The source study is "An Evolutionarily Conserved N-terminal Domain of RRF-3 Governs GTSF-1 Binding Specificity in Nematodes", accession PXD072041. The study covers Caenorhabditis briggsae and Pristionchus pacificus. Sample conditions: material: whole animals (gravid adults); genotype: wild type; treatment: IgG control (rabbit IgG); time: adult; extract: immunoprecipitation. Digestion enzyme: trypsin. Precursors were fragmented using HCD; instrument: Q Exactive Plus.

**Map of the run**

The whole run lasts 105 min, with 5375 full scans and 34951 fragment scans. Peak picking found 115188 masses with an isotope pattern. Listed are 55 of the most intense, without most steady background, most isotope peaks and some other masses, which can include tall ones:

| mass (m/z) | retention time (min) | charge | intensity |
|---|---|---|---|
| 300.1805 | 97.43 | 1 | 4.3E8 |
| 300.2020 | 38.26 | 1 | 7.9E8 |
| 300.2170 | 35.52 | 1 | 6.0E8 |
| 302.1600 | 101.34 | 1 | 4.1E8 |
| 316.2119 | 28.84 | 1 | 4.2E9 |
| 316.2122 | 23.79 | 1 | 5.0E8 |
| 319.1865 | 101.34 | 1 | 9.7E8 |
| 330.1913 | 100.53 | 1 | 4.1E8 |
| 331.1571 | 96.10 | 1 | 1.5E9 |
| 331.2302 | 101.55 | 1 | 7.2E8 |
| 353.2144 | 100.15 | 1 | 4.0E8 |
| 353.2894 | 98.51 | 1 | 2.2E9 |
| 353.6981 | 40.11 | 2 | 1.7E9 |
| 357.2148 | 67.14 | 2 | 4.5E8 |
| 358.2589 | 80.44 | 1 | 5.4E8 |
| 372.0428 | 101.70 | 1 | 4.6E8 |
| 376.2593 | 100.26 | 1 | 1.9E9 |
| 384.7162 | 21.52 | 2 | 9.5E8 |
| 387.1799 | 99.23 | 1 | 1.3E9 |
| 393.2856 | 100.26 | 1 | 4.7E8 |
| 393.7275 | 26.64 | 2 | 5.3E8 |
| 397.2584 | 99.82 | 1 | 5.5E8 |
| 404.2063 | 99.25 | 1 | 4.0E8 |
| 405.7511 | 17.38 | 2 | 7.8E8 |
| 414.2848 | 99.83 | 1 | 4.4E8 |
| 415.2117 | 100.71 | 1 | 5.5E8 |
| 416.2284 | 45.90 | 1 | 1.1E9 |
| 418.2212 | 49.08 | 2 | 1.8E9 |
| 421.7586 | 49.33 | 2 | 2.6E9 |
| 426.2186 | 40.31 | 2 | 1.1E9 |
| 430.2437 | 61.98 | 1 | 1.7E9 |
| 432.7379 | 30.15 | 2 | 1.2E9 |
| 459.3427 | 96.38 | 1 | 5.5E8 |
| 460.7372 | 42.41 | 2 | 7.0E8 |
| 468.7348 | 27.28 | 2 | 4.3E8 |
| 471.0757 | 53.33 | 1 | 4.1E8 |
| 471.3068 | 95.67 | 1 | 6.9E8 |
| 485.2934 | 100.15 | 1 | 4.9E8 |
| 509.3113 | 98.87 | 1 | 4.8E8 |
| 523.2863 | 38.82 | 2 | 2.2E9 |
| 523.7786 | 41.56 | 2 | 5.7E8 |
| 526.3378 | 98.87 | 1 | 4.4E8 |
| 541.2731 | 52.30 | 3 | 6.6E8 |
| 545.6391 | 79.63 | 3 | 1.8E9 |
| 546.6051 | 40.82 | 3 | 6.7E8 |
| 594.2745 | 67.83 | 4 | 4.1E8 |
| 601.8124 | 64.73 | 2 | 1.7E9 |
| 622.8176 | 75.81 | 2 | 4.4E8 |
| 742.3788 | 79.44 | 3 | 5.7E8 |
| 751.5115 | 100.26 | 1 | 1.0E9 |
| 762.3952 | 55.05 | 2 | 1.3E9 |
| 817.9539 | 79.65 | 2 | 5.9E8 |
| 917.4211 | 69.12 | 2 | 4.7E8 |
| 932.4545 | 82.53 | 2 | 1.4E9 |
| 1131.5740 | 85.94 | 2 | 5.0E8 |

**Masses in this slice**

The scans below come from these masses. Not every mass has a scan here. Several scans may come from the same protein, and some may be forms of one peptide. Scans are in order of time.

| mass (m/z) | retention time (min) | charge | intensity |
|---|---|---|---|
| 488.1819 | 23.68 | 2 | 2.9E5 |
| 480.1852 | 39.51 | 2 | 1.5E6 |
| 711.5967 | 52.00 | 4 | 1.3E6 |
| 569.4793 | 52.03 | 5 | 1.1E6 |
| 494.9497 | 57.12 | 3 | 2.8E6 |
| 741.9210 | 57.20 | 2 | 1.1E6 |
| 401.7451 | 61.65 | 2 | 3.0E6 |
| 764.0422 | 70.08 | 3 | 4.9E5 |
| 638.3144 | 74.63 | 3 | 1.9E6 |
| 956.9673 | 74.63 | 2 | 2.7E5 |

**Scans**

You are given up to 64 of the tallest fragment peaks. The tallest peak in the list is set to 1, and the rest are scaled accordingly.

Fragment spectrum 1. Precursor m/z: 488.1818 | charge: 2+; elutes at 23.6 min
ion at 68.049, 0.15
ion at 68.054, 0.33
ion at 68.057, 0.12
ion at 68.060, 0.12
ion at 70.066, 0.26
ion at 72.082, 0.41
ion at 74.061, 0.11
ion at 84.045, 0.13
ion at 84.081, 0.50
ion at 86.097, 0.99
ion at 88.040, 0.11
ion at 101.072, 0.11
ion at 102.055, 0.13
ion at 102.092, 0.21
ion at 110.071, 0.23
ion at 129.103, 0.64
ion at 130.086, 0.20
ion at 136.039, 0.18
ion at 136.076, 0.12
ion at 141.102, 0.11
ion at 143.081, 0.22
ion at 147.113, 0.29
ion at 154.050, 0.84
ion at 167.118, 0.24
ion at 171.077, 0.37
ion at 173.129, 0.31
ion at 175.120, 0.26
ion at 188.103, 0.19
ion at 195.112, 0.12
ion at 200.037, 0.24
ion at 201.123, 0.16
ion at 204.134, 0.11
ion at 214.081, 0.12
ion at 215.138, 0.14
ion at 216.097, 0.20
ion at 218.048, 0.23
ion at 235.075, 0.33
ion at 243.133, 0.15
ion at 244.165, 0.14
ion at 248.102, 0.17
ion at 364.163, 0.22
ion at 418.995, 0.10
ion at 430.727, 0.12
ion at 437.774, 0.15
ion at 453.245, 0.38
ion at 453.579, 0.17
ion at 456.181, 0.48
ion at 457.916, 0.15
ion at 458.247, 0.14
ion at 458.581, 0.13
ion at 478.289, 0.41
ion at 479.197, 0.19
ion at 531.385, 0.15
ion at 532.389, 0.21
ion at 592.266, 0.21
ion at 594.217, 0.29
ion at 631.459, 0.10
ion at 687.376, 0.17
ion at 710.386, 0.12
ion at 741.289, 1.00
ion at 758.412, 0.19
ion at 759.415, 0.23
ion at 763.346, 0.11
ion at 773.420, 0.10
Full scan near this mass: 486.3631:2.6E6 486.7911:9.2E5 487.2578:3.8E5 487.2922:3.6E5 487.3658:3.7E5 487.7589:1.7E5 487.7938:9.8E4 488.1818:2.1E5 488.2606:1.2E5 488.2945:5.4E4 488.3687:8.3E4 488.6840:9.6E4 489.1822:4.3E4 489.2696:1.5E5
Ranking:
* SM(ox)FDDC(cam)GK - 0.95
Interpreted peaks:
| m/z | ion |
|---|---|
| 84.08 | imm(K-NH3) |
| 88.04 | imm(D) |
| 129.10 | y1-H2O |
| 130.09 | y1-NH3 |
| 147.11 | y1 |
| 171.08 | b2-CH4SO |
| 204.13 | y2 |
| 235.08 | b2 |
| 364.16 | y3 |
| 456.18 | parent-CH4SO++ |
| 479.20 | y4 |
| 594.22 | y5 |
| 741.29 | y6 |

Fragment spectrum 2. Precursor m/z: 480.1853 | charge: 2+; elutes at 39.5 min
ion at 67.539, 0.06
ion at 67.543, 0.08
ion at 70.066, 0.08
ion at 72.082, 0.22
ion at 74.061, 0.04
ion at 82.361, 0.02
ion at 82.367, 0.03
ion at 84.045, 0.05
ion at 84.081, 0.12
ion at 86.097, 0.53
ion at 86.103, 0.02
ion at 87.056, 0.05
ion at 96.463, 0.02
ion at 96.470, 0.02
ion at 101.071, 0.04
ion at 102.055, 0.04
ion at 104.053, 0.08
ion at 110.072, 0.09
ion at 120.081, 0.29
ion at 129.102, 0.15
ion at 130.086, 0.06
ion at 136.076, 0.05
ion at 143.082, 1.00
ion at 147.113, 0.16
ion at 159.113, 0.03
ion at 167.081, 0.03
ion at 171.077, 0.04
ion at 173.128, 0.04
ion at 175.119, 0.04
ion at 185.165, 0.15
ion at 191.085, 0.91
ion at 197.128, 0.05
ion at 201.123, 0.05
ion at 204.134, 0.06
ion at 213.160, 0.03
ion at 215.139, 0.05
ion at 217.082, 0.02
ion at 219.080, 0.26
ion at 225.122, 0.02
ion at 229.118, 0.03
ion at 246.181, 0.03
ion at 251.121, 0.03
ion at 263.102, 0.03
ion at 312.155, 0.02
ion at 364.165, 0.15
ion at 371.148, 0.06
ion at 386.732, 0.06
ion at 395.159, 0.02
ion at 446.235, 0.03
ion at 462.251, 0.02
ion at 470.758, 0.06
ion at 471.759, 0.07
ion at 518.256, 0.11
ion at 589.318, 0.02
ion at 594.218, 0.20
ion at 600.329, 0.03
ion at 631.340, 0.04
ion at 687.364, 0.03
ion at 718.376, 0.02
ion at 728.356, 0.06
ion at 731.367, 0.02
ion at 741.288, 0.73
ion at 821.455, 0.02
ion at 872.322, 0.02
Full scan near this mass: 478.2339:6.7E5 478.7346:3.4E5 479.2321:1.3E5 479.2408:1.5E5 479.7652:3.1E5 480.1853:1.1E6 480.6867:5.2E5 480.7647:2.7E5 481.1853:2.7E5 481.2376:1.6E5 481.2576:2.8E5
Relative to scan 1, this peptide measures about 15.99 Da lighter. Recurring here: that scan's y1, y2, y3, y5 and y6. Shifted by that mass: scan 1's b2 to 219.08.
Ranking:
* SMFDDC(cam)GK - 0.90
Interpreted peaks:
| m/z | ion |
|---|---|
| 84.08 | imm(K-NH3) |
| 104.05 | imm(M) |
| 120.08 | imm(F) |
| 129.10 | y1-H2O |
| 130.09 | y1-NH3 |
| 147.11 | y1 |
| 191.09 | a2 |
| 204.13 | y2 |
| 219.08 | b2 |
| 263.10 | FD internal |
| 364.17 | y3 |
| 371.15 | y6++ |
| 594.22 | y5 |
| 741.29 | y6 |
| 872.32 | y7 |

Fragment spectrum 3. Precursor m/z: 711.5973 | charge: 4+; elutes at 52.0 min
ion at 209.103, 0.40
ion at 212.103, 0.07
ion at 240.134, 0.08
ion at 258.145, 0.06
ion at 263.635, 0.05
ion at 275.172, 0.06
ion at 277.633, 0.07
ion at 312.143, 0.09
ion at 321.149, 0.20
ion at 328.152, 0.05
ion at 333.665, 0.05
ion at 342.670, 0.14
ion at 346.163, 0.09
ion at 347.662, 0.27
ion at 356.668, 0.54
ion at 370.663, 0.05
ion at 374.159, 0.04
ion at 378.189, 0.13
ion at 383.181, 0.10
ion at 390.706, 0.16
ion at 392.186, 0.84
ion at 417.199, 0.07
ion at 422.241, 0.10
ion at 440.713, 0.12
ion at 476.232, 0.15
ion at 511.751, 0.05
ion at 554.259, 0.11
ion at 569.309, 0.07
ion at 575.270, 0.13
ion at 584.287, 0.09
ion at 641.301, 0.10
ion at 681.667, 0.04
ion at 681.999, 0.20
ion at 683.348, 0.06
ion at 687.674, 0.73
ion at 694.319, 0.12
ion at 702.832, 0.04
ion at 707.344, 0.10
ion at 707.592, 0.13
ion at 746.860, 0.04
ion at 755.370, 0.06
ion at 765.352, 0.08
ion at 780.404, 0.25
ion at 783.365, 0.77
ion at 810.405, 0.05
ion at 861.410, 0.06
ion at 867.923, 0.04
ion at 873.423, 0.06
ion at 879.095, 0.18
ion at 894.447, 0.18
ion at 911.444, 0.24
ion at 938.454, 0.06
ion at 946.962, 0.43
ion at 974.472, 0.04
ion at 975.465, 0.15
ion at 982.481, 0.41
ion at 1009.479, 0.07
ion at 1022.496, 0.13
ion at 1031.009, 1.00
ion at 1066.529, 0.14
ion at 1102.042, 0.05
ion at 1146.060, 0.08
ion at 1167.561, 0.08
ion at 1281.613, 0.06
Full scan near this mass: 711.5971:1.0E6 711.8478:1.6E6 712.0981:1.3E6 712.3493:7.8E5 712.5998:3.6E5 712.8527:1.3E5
Ranking:
* AHHAHSAAPAASTRPEELDNPNFFQK - 0.99
Interpreted peaks:
| m/z | ion |
|---|---|
| 209.10 | b2 |
| 212.10 | NP internal |
| 240.13 | AAP internal |
| 258.15 | y2-NH3 |
| 275.17 | y2 |
| 277.63 | b5++ |
| 312.14 | b6-H2O++ |
| 321.15 | b6++ |
| 328.15 | b3-H2O |
| 333.67 | y5-NH3++ |
| 346.16 | b3 |
| 347.66 | b7-H2O++ |
| 356.67 | b7++ |
| 383.18 | b8-H2O++ |
| 390.71 | y6++ |
| 392.19 | b8++ |
| 417.20 | b4 |
| 422.24 | y3 |
| 440.71 | b9++ |
| 476.23 | b10++ |
| 511.75 | b11++ |
| 554.26 | b5 |
| 569.31 | y4 |
| 683.35 | y5 |
| 687.67 | y18+++ |
| 694.32 | b7-H2O |
| 707.34 | parent-NH3++++ |
| 707.59 | parent-NH3++++ M+1 |
| 755.37 | a8 |
| 765.35 | b8-H2O |
| 780.40 | y6 |
| 783.37 | b8 |
| 861.41 | b17++ |
| 867.92 | y14++ |
| 879.10 | y24+++ |
| 894.45 | y7 |
| 911.44 | y15++ |
| 938.45 | y16-NH3++ |
| 946.96 | y16++ |
| 975.47 | b19++ |
| 982.48 | y17++ |
| 1009.48 | y8 |
| 1022.50 | b11 |
| 1031.01 | y18++ |
| 1066.53 | y19++ |
| 1102.04 | y20++ |

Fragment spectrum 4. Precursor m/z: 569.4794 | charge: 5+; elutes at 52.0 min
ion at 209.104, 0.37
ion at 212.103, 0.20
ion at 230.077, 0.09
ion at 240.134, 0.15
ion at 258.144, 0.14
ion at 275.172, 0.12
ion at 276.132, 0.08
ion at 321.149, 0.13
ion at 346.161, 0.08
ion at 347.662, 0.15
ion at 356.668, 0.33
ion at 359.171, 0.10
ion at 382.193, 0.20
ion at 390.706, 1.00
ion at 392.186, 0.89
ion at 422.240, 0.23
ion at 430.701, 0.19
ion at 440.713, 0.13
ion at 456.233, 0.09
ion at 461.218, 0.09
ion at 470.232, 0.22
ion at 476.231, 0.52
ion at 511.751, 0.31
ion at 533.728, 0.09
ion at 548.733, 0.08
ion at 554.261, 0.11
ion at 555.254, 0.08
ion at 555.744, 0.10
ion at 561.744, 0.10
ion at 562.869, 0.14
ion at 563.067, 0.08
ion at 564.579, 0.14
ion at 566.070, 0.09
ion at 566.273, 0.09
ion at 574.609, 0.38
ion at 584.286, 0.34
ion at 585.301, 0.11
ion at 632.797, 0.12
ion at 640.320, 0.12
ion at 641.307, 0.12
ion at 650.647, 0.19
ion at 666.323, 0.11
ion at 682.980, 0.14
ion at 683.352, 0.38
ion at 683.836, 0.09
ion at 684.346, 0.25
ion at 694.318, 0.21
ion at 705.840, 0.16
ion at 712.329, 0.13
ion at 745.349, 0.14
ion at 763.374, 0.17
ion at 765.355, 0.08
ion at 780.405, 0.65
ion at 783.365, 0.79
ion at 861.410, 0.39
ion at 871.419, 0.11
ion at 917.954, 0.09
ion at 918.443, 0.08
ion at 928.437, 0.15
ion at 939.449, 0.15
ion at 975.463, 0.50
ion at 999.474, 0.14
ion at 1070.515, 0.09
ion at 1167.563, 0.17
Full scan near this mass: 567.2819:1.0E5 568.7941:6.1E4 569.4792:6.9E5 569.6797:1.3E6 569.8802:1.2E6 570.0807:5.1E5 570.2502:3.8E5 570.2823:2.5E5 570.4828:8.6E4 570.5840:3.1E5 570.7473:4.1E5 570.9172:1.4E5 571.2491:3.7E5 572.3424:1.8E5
The same neutral mass as scan 3, in a different charge state and at about the same time. Shared peaks include that scan's b11++, b17++, b19++, y2, y3, y5, y6 and y6++.
Ranking:
* AHHAHSAAPAASTRPEELDNPNFFQK - 0.99
Interpreted peaks:
| m/z | ion |
|---|---|
| 209.10 | b2 |
| 212.10 | NP internal |
| 230.08 | DN internal |
| 240.13 | AAP internal |
| 258.14 | y2-NH3 |
| 275.17 | y2 |
| 276.13 | FQ internal |
| 321.15 | b6++ |
| 346.16 | b3 |
| 347.66 | b7-H2O++ |
| 356.67 | b7++ |
| 359.17 | PNF internal |
| 382.19 | y6-NH3++ |
| 390.71 | y6++ |
| 392.19 | b8++ |
| 422.24 | y3 |
| 440.71 | b9++ |
| 456.23 | b14+++ |
| 476.23 | b10++ |
| 511.75 | b11++ |
| 554.26 | b5 |
| 566.07 | parent-NH3^5 |
| 566.27 | parent-NH3^5 M+1 |
| 574.61 | b17+++ |
| 650.65 | b19+++ |
| 666.32 | y5-NH3 |
| 683.35 | y5 |
| 683.84 | b14++ |
| 694.32 | b7-H2O |
| 712.33 | b7 |
| 763.37 | y6-NH3 |
| 765.36 | b8-H2O |
| 780.41 | y6 |
| 783.37 | b8 |
| 861.41 | b17++ |
| 917.95 | b18++ |
| 975.46 | b19++ |

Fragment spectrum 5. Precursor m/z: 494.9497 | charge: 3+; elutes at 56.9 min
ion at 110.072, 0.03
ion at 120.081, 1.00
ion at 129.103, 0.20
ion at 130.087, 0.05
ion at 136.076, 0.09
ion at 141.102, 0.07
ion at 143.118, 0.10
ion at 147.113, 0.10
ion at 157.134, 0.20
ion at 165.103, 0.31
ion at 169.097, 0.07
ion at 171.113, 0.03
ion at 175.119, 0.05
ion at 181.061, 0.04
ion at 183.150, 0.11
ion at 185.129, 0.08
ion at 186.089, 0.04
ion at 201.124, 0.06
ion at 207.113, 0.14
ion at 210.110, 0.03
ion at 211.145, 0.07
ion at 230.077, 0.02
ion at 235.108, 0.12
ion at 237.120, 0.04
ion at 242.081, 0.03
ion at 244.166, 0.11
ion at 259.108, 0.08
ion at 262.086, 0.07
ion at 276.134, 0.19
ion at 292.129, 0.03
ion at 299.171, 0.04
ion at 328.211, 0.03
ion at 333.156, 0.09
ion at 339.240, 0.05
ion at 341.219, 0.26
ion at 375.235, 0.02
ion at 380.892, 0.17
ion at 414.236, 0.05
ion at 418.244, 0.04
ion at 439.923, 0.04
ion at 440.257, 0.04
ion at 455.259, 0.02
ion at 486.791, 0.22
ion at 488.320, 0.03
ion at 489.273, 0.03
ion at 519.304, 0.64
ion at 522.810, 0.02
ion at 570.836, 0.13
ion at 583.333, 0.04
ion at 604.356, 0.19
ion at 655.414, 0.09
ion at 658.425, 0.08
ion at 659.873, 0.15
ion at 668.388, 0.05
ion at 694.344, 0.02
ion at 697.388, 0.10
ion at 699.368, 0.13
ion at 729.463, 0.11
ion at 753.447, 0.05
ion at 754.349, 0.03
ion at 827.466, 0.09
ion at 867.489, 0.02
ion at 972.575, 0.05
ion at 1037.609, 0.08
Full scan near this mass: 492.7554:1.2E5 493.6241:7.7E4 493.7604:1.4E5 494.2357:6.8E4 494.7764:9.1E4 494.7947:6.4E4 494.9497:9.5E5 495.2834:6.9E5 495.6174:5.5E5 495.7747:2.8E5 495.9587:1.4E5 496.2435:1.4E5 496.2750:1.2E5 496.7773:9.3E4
Ranking:
* FQGIPLKGETAPPK - 0.99
Interpreted peaks:
| m/z | ion |
|---|---|
| 120.08 | imm(F) |
| 129.10 | y1-H2O |
| 130.09 | y1-NH3 |
| 141.10 | AP-CO internal |
| 147.11 | y1 |
| 169.10 | AP internal |
| 171.11 | y3++ |
| 183.15 | IP-CO internal |
| 186.09 | QG internal |
| 211.15 | IP internal |
| 244.17 | y2 |
| 259.11 | b2-NH3 |
| 276.13 | b2 |
| 299.17 | QGI internal |
| 333.16 | b3 |
| 339.24 | PLK internal |
| 341.22 | y3 |
| 414.24 | y8++ |
| 489.27 | parent-NH3+++ |
| 519.30 | y10++ |
| 604.36 | y12++ |
| 668.39 | y13++ |
| 699.37 | y7 |
| 827.47 | y8 |
| 1037.61 | y10 |
Probably co-isolated: NM(ox)AGLLLSR (2+, m/z 495.77): y1 175.12, b2 262.09, y3 375.24, y4 488.32, y6 658.43, y7 729.46

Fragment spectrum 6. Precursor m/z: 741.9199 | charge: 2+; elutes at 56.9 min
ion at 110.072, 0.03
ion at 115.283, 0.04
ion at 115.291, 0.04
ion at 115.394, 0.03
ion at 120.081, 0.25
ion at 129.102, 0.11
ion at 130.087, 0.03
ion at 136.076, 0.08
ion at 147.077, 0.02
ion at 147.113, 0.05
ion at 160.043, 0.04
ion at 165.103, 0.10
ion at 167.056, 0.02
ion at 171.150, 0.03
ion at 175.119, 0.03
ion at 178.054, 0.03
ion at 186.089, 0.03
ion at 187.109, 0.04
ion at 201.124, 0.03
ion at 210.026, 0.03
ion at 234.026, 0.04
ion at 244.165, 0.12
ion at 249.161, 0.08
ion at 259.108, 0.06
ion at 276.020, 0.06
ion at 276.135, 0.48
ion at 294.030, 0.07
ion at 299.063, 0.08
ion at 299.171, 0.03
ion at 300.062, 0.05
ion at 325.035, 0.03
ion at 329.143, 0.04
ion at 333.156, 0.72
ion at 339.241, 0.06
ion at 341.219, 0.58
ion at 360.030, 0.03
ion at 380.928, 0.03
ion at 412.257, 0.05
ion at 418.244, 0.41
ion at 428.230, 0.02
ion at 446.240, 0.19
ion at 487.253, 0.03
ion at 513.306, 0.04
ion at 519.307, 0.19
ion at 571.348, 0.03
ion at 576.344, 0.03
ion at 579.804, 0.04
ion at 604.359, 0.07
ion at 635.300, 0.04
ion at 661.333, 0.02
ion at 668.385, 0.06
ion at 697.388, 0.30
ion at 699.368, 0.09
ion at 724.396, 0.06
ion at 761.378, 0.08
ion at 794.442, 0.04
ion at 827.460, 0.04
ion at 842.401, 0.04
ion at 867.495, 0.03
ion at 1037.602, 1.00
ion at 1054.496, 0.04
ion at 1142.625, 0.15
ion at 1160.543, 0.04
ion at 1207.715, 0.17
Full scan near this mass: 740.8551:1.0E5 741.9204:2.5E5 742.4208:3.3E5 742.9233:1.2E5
Same neutral mass as scan 5, in a different charge state and at about the same time. Recurring here: scan 5's y2, y3, y7, y8, y10, y10++, y12++ and y13++.
Ranking:
* FQGIPLKGETAPPK - 0.99
Interpreted peaks:
| m/z | ion |
|---|---|
| 120.08 | imm(F) |
| 129.10 | y1-H2O |
| 130.09 | y1-NH3 |
| 147.11 | y1 |
| 186.09 | QG internal |
| 244.17 | y2 |
| 259.11 | b2-NH3 |
| 276.14 | b2 |
| 299.17 | QGI internal |
| 333.16 | b3 |
| 339.24 | PLK internal |
| 341.22 | y3 |
| 412.26 | y4 |
| 418.24 | a4 |
| 428.23 | b4-H2O |
| 446.24 | b4 |
| 513.31 | y5 |
| 519.31 | y10++ |
| 604.36 | y12++ |
| 668.39 | y13++ |
| 699.37 | y7 |
| 827.46 | y8 |
| 1037.60 | y10 |
| 1142.63 | b11 |
| 1207.72 | y12 |

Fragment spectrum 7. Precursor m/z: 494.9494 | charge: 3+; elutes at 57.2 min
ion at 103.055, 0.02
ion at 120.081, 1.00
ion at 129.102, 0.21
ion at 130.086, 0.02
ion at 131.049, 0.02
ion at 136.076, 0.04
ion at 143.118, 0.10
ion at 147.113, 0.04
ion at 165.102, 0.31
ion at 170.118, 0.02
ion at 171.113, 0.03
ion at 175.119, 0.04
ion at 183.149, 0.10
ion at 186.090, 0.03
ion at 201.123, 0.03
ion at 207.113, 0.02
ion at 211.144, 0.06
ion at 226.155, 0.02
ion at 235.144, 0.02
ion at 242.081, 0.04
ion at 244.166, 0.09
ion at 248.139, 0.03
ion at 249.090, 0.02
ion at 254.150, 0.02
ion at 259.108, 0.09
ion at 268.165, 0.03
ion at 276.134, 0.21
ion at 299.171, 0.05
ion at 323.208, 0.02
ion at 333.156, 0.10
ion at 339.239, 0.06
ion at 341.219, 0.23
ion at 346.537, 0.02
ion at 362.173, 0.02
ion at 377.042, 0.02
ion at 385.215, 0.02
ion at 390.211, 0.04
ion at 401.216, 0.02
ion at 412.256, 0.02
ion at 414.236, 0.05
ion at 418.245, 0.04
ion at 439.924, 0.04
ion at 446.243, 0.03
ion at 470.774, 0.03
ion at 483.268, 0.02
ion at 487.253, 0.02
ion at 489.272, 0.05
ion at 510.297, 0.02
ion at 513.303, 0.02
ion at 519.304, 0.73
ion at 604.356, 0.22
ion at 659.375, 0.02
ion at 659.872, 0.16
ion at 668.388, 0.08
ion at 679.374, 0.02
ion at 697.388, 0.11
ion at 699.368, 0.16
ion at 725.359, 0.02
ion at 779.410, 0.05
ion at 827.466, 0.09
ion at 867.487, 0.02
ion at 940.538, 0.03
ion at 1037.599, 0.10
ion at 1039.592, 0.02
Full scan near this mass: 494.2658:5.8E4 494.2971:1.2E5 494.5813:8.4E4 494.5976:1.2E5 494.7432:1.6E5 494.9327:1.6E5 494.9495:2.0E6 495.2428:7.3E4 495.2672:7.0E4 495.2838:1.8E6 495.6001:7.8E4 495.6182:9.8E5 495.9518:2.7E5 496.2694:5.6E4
The same precursor as scan 5 and at about the same time. Shared peaks include scan 5's y3++, y7, y8, y8++, y10, y10++, y12++ and y13++.
Ranking:
* FQGIPLKGETAPPK - 0.99
Interpreted peaks:
| m/z | ion |
|---|---|
| 120.08 | imm(F) |
| 129.10 | y1-H2O |
| 130.09 | y1-NH3 |
| 147.11 | y1 |
| 171.11 | y3++ |
| 183.15 | IP-CO internal |
| 211.14 | IP internal |
| 226.16 | y2-H2O |
| 244.17 | y2 |
| 248.14 | a2 |
| 259.11 | b2-NH3 |
| 268.17 | GIP internal |
| 276.13 | b2 |
| 299.17 | QGI internal |
| 323.21 | y3-H2O |
| 333.16 | b3 |
| 339.24 | PLK internal |
| 341.22 | y3 |
| 412.26 | y4 |
| 414.24 | y8++ |
| 418.25 | a4 |
| 446.24 | b4 |
| 470.77 | y9++ |
| 489.27 | parent-NH3+++ |
| 510.30 | y10-H2O++ |
| 513.30 | y5 |
| 519.30 | y10++ |
| 604.36 | y12++ |
| 659.38 | y13-H2O++ |
| 668.39 | y13++ |
| 699.37 | y7 |
| 827.47 | y8 |
| 1037.60 | y10 |

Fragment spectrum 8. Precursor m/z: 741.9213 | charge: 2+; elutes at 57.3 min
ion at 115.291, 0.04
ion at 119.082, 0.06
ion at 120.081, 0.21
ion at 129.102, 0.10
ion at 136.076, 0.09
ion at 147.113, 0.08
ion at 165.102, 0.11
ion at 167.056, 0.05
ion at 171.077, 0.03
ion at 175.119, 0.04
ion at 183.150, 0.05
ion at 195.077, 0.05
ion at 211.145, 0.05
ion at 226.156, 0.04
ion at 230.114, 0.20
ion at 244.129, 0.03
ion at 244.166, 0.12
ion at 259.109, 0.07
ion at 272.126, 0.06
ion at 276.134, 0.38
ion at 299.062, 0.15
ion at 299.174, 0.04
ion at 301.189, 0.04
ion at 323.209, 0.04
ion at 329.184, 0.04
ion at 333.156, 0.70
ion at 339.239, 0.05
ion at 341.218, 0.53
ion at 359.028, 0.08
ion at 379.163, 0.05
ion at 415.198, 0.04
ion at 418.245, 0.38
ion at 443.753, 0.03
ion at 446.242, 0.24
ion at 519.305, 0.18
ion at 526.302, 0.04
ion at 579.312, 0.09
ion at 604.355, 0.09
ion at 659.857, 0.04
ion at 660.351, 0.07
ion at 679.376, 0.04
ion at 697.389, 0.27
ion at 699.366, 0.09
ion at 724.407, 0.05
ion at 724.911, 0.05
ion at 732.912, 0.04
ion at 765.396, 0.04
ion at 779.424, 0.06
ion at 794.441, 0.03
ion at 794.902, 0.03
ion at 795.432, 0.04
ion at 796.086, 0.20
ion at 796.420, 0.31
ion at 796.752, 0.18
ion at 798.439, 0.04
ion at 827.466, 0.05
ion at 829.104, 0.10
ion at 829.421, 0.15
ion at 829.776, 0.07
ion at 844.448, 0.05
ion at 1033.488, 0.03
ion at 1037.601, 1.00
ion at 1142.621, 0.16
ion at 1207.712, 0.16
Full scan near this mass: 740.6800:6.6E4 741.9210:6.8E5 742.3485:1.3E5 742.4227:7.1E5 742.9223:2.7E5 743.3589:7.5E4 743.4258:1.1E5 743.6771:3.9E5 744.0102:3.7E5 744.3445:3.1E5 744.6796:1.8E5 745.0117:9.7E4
The same neutral mass as scan 5, in a different charge state and at about the same time. The peaks in common include scan 5's y1, y2, y3, y7, y8, y10, y10++ and y12++.
Ranking:
* FQGIPLKGETAPPK - 0.99
Interpreted peaks:
| m/z | ion |
|---|---|
| 120.08 | imm(F) |
| 129.10 | y1-H2O |
| 147.11 | y1 |
| 183.15 | IP-CO internal |
| 211.15 | IP internal |
| 226.16 | y2-H2O |
| 244.17 | y2 |
| 259.11 | b2-NH3 |
| 276.13 | b2 |
| 299.17 | QGI internal |
| 323.21 | y3-H2O |
| 333.16 | b3 |
| 339.24 | PLK internal |
| 341.22 | y3 |
| 418.25 | a4 |
| 446.24 | b4 |
| 519.31 | y10++ |
| 604.36 | y12++ |
| 659.86 | b13-H2O++ |
| 660.35 | b13-NH3++ |
| 699.37 | y7 |
| 732.91 | parent-H2O++ |
| 827.47 | y8 |
| 1037.60 | y10 |
| 1142.62 | b11 |
| 1207.71 | y12 |

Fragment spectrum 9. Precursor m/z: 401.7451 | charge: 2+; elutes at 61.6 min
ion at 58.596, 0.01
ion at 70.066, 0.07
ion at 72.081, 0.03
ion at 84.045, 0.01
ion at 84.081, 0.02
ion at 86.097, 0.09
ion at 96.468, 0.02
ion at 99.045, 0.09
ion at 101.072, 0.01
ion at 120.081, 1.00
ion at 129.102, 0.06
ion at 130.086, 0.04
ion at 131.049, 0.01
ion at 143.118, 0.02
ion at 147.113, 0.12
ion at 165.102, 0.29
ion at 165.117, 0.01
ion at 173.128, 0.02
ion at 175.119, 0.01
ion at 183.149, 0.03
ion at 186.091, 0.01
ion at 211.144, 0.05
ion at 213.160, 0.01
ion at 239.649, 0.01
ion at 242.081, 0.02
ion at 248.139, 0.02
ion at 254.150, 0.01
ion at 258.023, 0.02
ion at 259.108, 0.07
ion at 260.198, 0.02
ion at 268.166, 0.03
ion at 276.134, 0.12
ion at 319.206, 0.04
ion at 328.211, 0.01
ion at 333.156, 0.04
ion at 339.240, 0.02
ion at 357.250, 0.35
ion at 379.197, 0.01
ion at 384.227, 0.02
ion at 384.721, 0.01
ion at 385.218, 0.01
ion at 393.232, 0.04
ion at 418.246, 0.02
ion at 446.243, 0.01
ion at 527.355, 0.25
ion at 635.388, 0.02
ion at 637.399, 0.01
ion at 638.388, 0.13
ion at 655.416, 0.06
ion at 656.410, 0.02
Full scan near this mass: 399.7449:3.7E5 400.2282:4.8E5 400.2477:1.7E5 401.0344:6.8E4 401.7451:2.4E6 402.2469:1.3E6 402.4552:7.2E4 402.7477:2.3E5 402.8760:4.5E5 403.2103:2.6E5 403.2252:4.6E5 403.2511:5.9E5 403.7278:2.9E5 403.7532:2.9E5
Against scan 6, the neutral mass is about 680.35 Da lighter. Recurring here: that scan's b2, b3, b4 and y1. Moved by the same mass, divided by the ion's charge: that scan's y10 to 357.25 (y3 here), y12 to 527.36 (y5 here), y13++ to 328.21 (y6++ here).
Ranking:
* FQGIPLK - 0.99
Interpreted peaks:
| m/z | ion |
|---|---|
| 70.07 | imm(P) |
| 84.05 | imm(Q-NH3) |
| 84.08 | imm(K-NH3) |
| 86.10 | imm(L/I) |
| 101.07 | imm(Q) |
| 120.08 | imm(F) |
| 129.10 | y1-H2O |
| 130.09 | y1-NH3 |
| 147.11 | y1 |
| 183.15 | IP-CO internal |
| 211.14 | IP internal |
| 248.14 | a2 |
| 259.11 | b2-NH3 |
| 260.20 | y2 |
| 268.17 | GIP internal |
| 276.13 | b2 |
| 328.21 | y6++ |
| 333.16 | b3 |
| 339.24 | y3-H2O |
| 357.25 | y3 |
| 393.23 | parent-NH3++ |
| 418.25 | a4 |
| 446.24 | b4 |
| 527.36 | y5 |
| 638.39 | y6-NH3 |
| 655.42 | y6 |

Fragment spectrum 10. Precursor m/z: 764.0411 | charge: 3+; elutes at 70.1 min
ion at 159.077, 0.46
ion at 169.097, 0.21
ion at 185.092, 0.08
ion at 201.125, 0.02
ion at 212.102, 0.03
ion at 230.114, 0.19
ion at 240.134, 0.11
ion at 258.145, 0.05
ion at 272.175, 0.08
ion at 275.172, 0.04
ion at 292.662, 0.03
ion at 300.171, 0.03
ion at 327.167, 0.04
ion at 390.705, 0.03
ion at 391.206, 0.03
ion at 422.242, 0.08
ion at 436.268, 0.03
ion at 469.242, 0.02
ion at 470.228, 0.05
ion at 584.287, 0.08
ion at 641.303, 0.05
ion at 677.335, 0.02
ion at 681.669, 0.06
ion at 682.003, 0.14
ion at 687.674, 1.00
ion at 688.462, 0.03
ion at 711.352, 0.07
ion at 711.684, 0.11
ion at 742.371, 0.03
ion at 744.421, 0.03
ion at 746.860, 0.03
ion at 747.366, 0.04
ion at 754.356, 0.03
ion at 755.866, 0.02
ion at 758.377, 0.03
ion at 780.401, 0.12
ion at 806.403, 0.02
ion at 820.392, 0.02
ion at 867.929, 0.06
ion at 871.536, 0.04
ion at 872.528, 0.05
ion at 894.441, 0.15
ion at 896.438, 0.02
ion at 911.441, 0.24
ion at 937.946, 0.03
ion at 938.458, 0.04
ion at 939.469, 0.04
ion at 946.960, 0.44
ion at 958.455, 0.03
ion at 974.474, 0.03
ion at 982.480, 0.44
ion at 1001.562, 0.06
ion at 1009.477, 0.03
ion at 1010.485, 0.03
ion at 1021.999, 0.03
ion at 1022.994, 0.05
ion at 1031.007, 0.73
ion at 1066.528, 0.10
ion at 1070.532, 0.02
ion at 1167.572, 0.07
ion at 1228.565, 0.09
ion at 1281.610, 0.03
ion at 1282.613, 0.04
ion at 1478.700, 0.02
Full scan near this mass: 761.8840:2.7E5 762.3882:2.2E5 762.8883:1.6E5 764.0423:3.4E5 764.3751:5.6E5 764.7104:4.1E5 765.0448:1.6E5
Relative to scan 3, this peptide measures about 553.26 Da lighter. Shared peaks include scan 3's y8, y14++, y15++, y16++, y17++, y18++, y18+++ and y19++. Shifted by that mass: that scan's b8 to 230.11 (b3 here), b11 to 469.24 (b6 here).
Ranking:
* SAAPAASTRPEELDNPNFFQK - 0.99
Interpreted peaks:
| m/z | ion |
|---|---|
| 159.08 | b2 |
| 169.10 | AP internal |
| 212.10 | b3-H2O |
| 230.11 | b3 |
| 240.13 | AAP internal |
| 258.15 | y2-NH3 |
| 275.17 | y2 |
| 327.17 | b4 |
| 390.71 | y6++ |
| 422.24 | y3 |
| 469.24 | b6 |
| 687.67 | y18+++ |
| 711.35 | y19+++ |
| 711.68 | y19+++ M+1 |
| 746.86 | b15-H2O++ |
| 747.37 | b15-H2O++ M+1 |
| 755.87 | b15++ |
| 758.38 | parent-NH3+++ |
| 780.40 | y6 |
| 867.93 | y14++ |
| 894.44 | y7 |
| 911.44 | y15++ |
| 937.95 | y16-H2O++ |
| 938.46 | y16-NH3++ |
| 946.96 | y16++ |
| 982.48 | y17++ |
| 1009.48 | y8 |
| 1010.49 | y8 M+1 |
| 1022.00 | y18-H2O++ |
| 1031.01 | y18++ |
| 1066.53 | y19++ |

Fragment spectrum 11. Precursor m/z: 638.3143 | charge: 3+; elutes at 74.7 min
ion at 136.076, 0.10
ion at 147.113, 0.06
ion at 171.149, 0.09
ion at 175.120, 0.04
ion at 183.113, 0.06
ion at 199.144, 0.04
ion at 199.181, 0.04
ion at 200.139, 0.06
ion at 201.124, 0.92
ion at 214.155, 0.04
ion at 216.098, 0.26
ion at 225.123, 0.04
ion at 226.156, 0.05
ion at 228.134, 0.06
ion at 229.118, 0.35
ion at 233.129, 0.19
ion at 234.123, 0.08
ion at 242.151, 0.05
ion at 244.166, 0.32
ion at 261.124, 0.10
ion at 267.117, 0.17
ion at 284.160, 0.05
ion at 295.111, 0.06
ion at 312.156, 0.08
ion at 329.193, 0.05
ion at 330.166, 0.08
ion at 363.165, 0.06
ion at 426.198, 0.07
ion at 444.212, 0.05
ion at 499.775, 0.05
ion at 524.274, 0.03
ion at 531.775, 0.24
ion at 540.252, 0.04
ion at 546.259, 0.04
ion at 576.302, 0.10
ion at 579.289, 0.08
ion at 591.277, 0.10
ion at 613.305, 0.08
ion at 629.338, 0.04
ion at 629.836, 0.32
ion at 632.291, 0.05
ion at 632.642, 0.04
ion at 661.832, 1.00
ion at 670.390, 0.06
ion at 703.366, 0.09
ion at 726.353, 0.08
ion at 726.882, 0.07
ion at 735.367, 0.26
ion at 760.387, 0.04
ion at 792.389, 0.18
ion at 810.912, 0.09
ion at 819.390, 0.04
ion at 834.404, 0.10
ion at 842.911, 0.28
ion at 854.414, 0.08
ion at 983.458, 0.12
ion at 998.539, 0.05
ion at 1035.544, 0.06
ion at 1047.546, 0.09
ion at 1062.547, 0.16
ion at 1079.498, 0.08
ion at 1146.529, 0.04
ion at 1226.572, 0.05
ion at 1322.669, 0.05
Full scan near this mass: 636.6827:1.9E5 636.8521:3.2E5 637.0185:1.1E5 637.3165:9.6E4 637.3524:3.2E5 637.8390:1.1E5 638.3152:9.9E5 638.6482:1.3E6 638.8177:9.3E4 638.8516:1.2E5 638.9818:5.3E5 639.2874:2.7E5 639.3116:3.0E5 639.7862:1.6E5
Ranking:
* DLTNFPYPSRPM(ox)YAPK - 0.99
Interpreted peaks:
| m/z | ion |
|---|---|
| 136.08 | imm(Y) |
| 147.11 | y1 |
| 201.12 | a2 |
| 216.10 | TN internal |
| 226.16 | y2-H2O |
| 229.12 | b2 |
| 233.13 | PY-CO internal |
| 244.17 | y2 |
| 261.12 | PY internal |
| 312.16 | b3-H2O |
| 330.17 | b3 |
| 363.17 | TNF internal |
| 426.20 | b4-H2O |
| 444.21 | b4 |
| 499.78 | y9-CH4SO++ |
| 531.78 | y9++ |
| 591.28 | b5 |
| 613.31 | y10++ |
| 629.84 | y11-CH4SO++ |
| 632.64 | parent-NH3+++ |
| 661.83 | y11++ |
| 703.37 | y12-CH4SO++ |
| 735.37 | y12++ |
| 760.39 | y13-CH4SO++ |
| 792.39 | y13++ |
| 810.91 | y14-CH4SO++ |
| 834.40 | y14-NH3++ |
| 842.91 | y14++ |
| 998.54 | y9-CH4SO |
| 1062.55 | y9 |
| 1322.67 | y11 |
Probably co-isolated: MYEQFGEAFR (2+, m/z 639.29): y1 175.12, b2 295.11, y5 579.29, y6 726.35, y7 854.41, y8 983.46, y9 1146.53

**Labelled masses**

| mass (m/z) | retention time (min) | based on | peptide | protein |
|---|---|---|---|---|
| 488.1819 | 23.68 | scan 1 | SM(ox)FDDC(cam)GK | ATP synthase subunit b (A0A454Y653) |
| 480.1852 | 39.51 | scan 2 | SMFDDC(cam)GK | ATP synthase subunit b (A0A454Y653) |
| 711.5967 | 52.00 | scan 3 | AHHAHSAAPAASTRPEELDNPNFFQK | ATP synthase subunit b (A0A454Y653) |
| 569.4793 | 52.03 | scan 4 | AHHAHSAAPAASTRPEELDNPNFFQK | ATP synthase subunit b (A0A454Y653) |
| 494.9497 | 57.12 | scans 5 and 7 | FQGIPLKGETAPPK | ATP synthase subunit b (A0A454Y653) |
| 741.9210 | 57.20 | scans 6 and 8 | FQGIPLKGETAPPK | ATP synthase subunit b (A0A454Y653) |
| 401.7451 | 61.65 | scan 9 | FQGIPLK | ATP synthase subunit b (A0A454Y653) |
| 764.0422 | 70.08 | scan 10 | SAAPAASTRPEELDNPNFFQK | ATP synthase subunit b (A0A454Y653) |
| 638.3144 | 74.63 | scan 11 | DLTNFPYPSRPM(ox)YAPK | ATP synthase subunit b (A0A454Y653) |
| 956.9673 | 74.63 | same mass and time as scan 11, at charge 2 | DLTNFPYPSRPM(ox)YAPK | ATP synthase subunit b (A0A454Y653) |

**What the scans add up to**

- Scans 1, 2, 3, 4, 5, 6, 7, 8, 9, 10 and 11: 6 peptides of ATP synthase subunit b (WBGene00089743, A0A454Y653, Pristionchus pacificus). These scans cover residues 24-49, 54-75 and 97-112 of its 312 residues.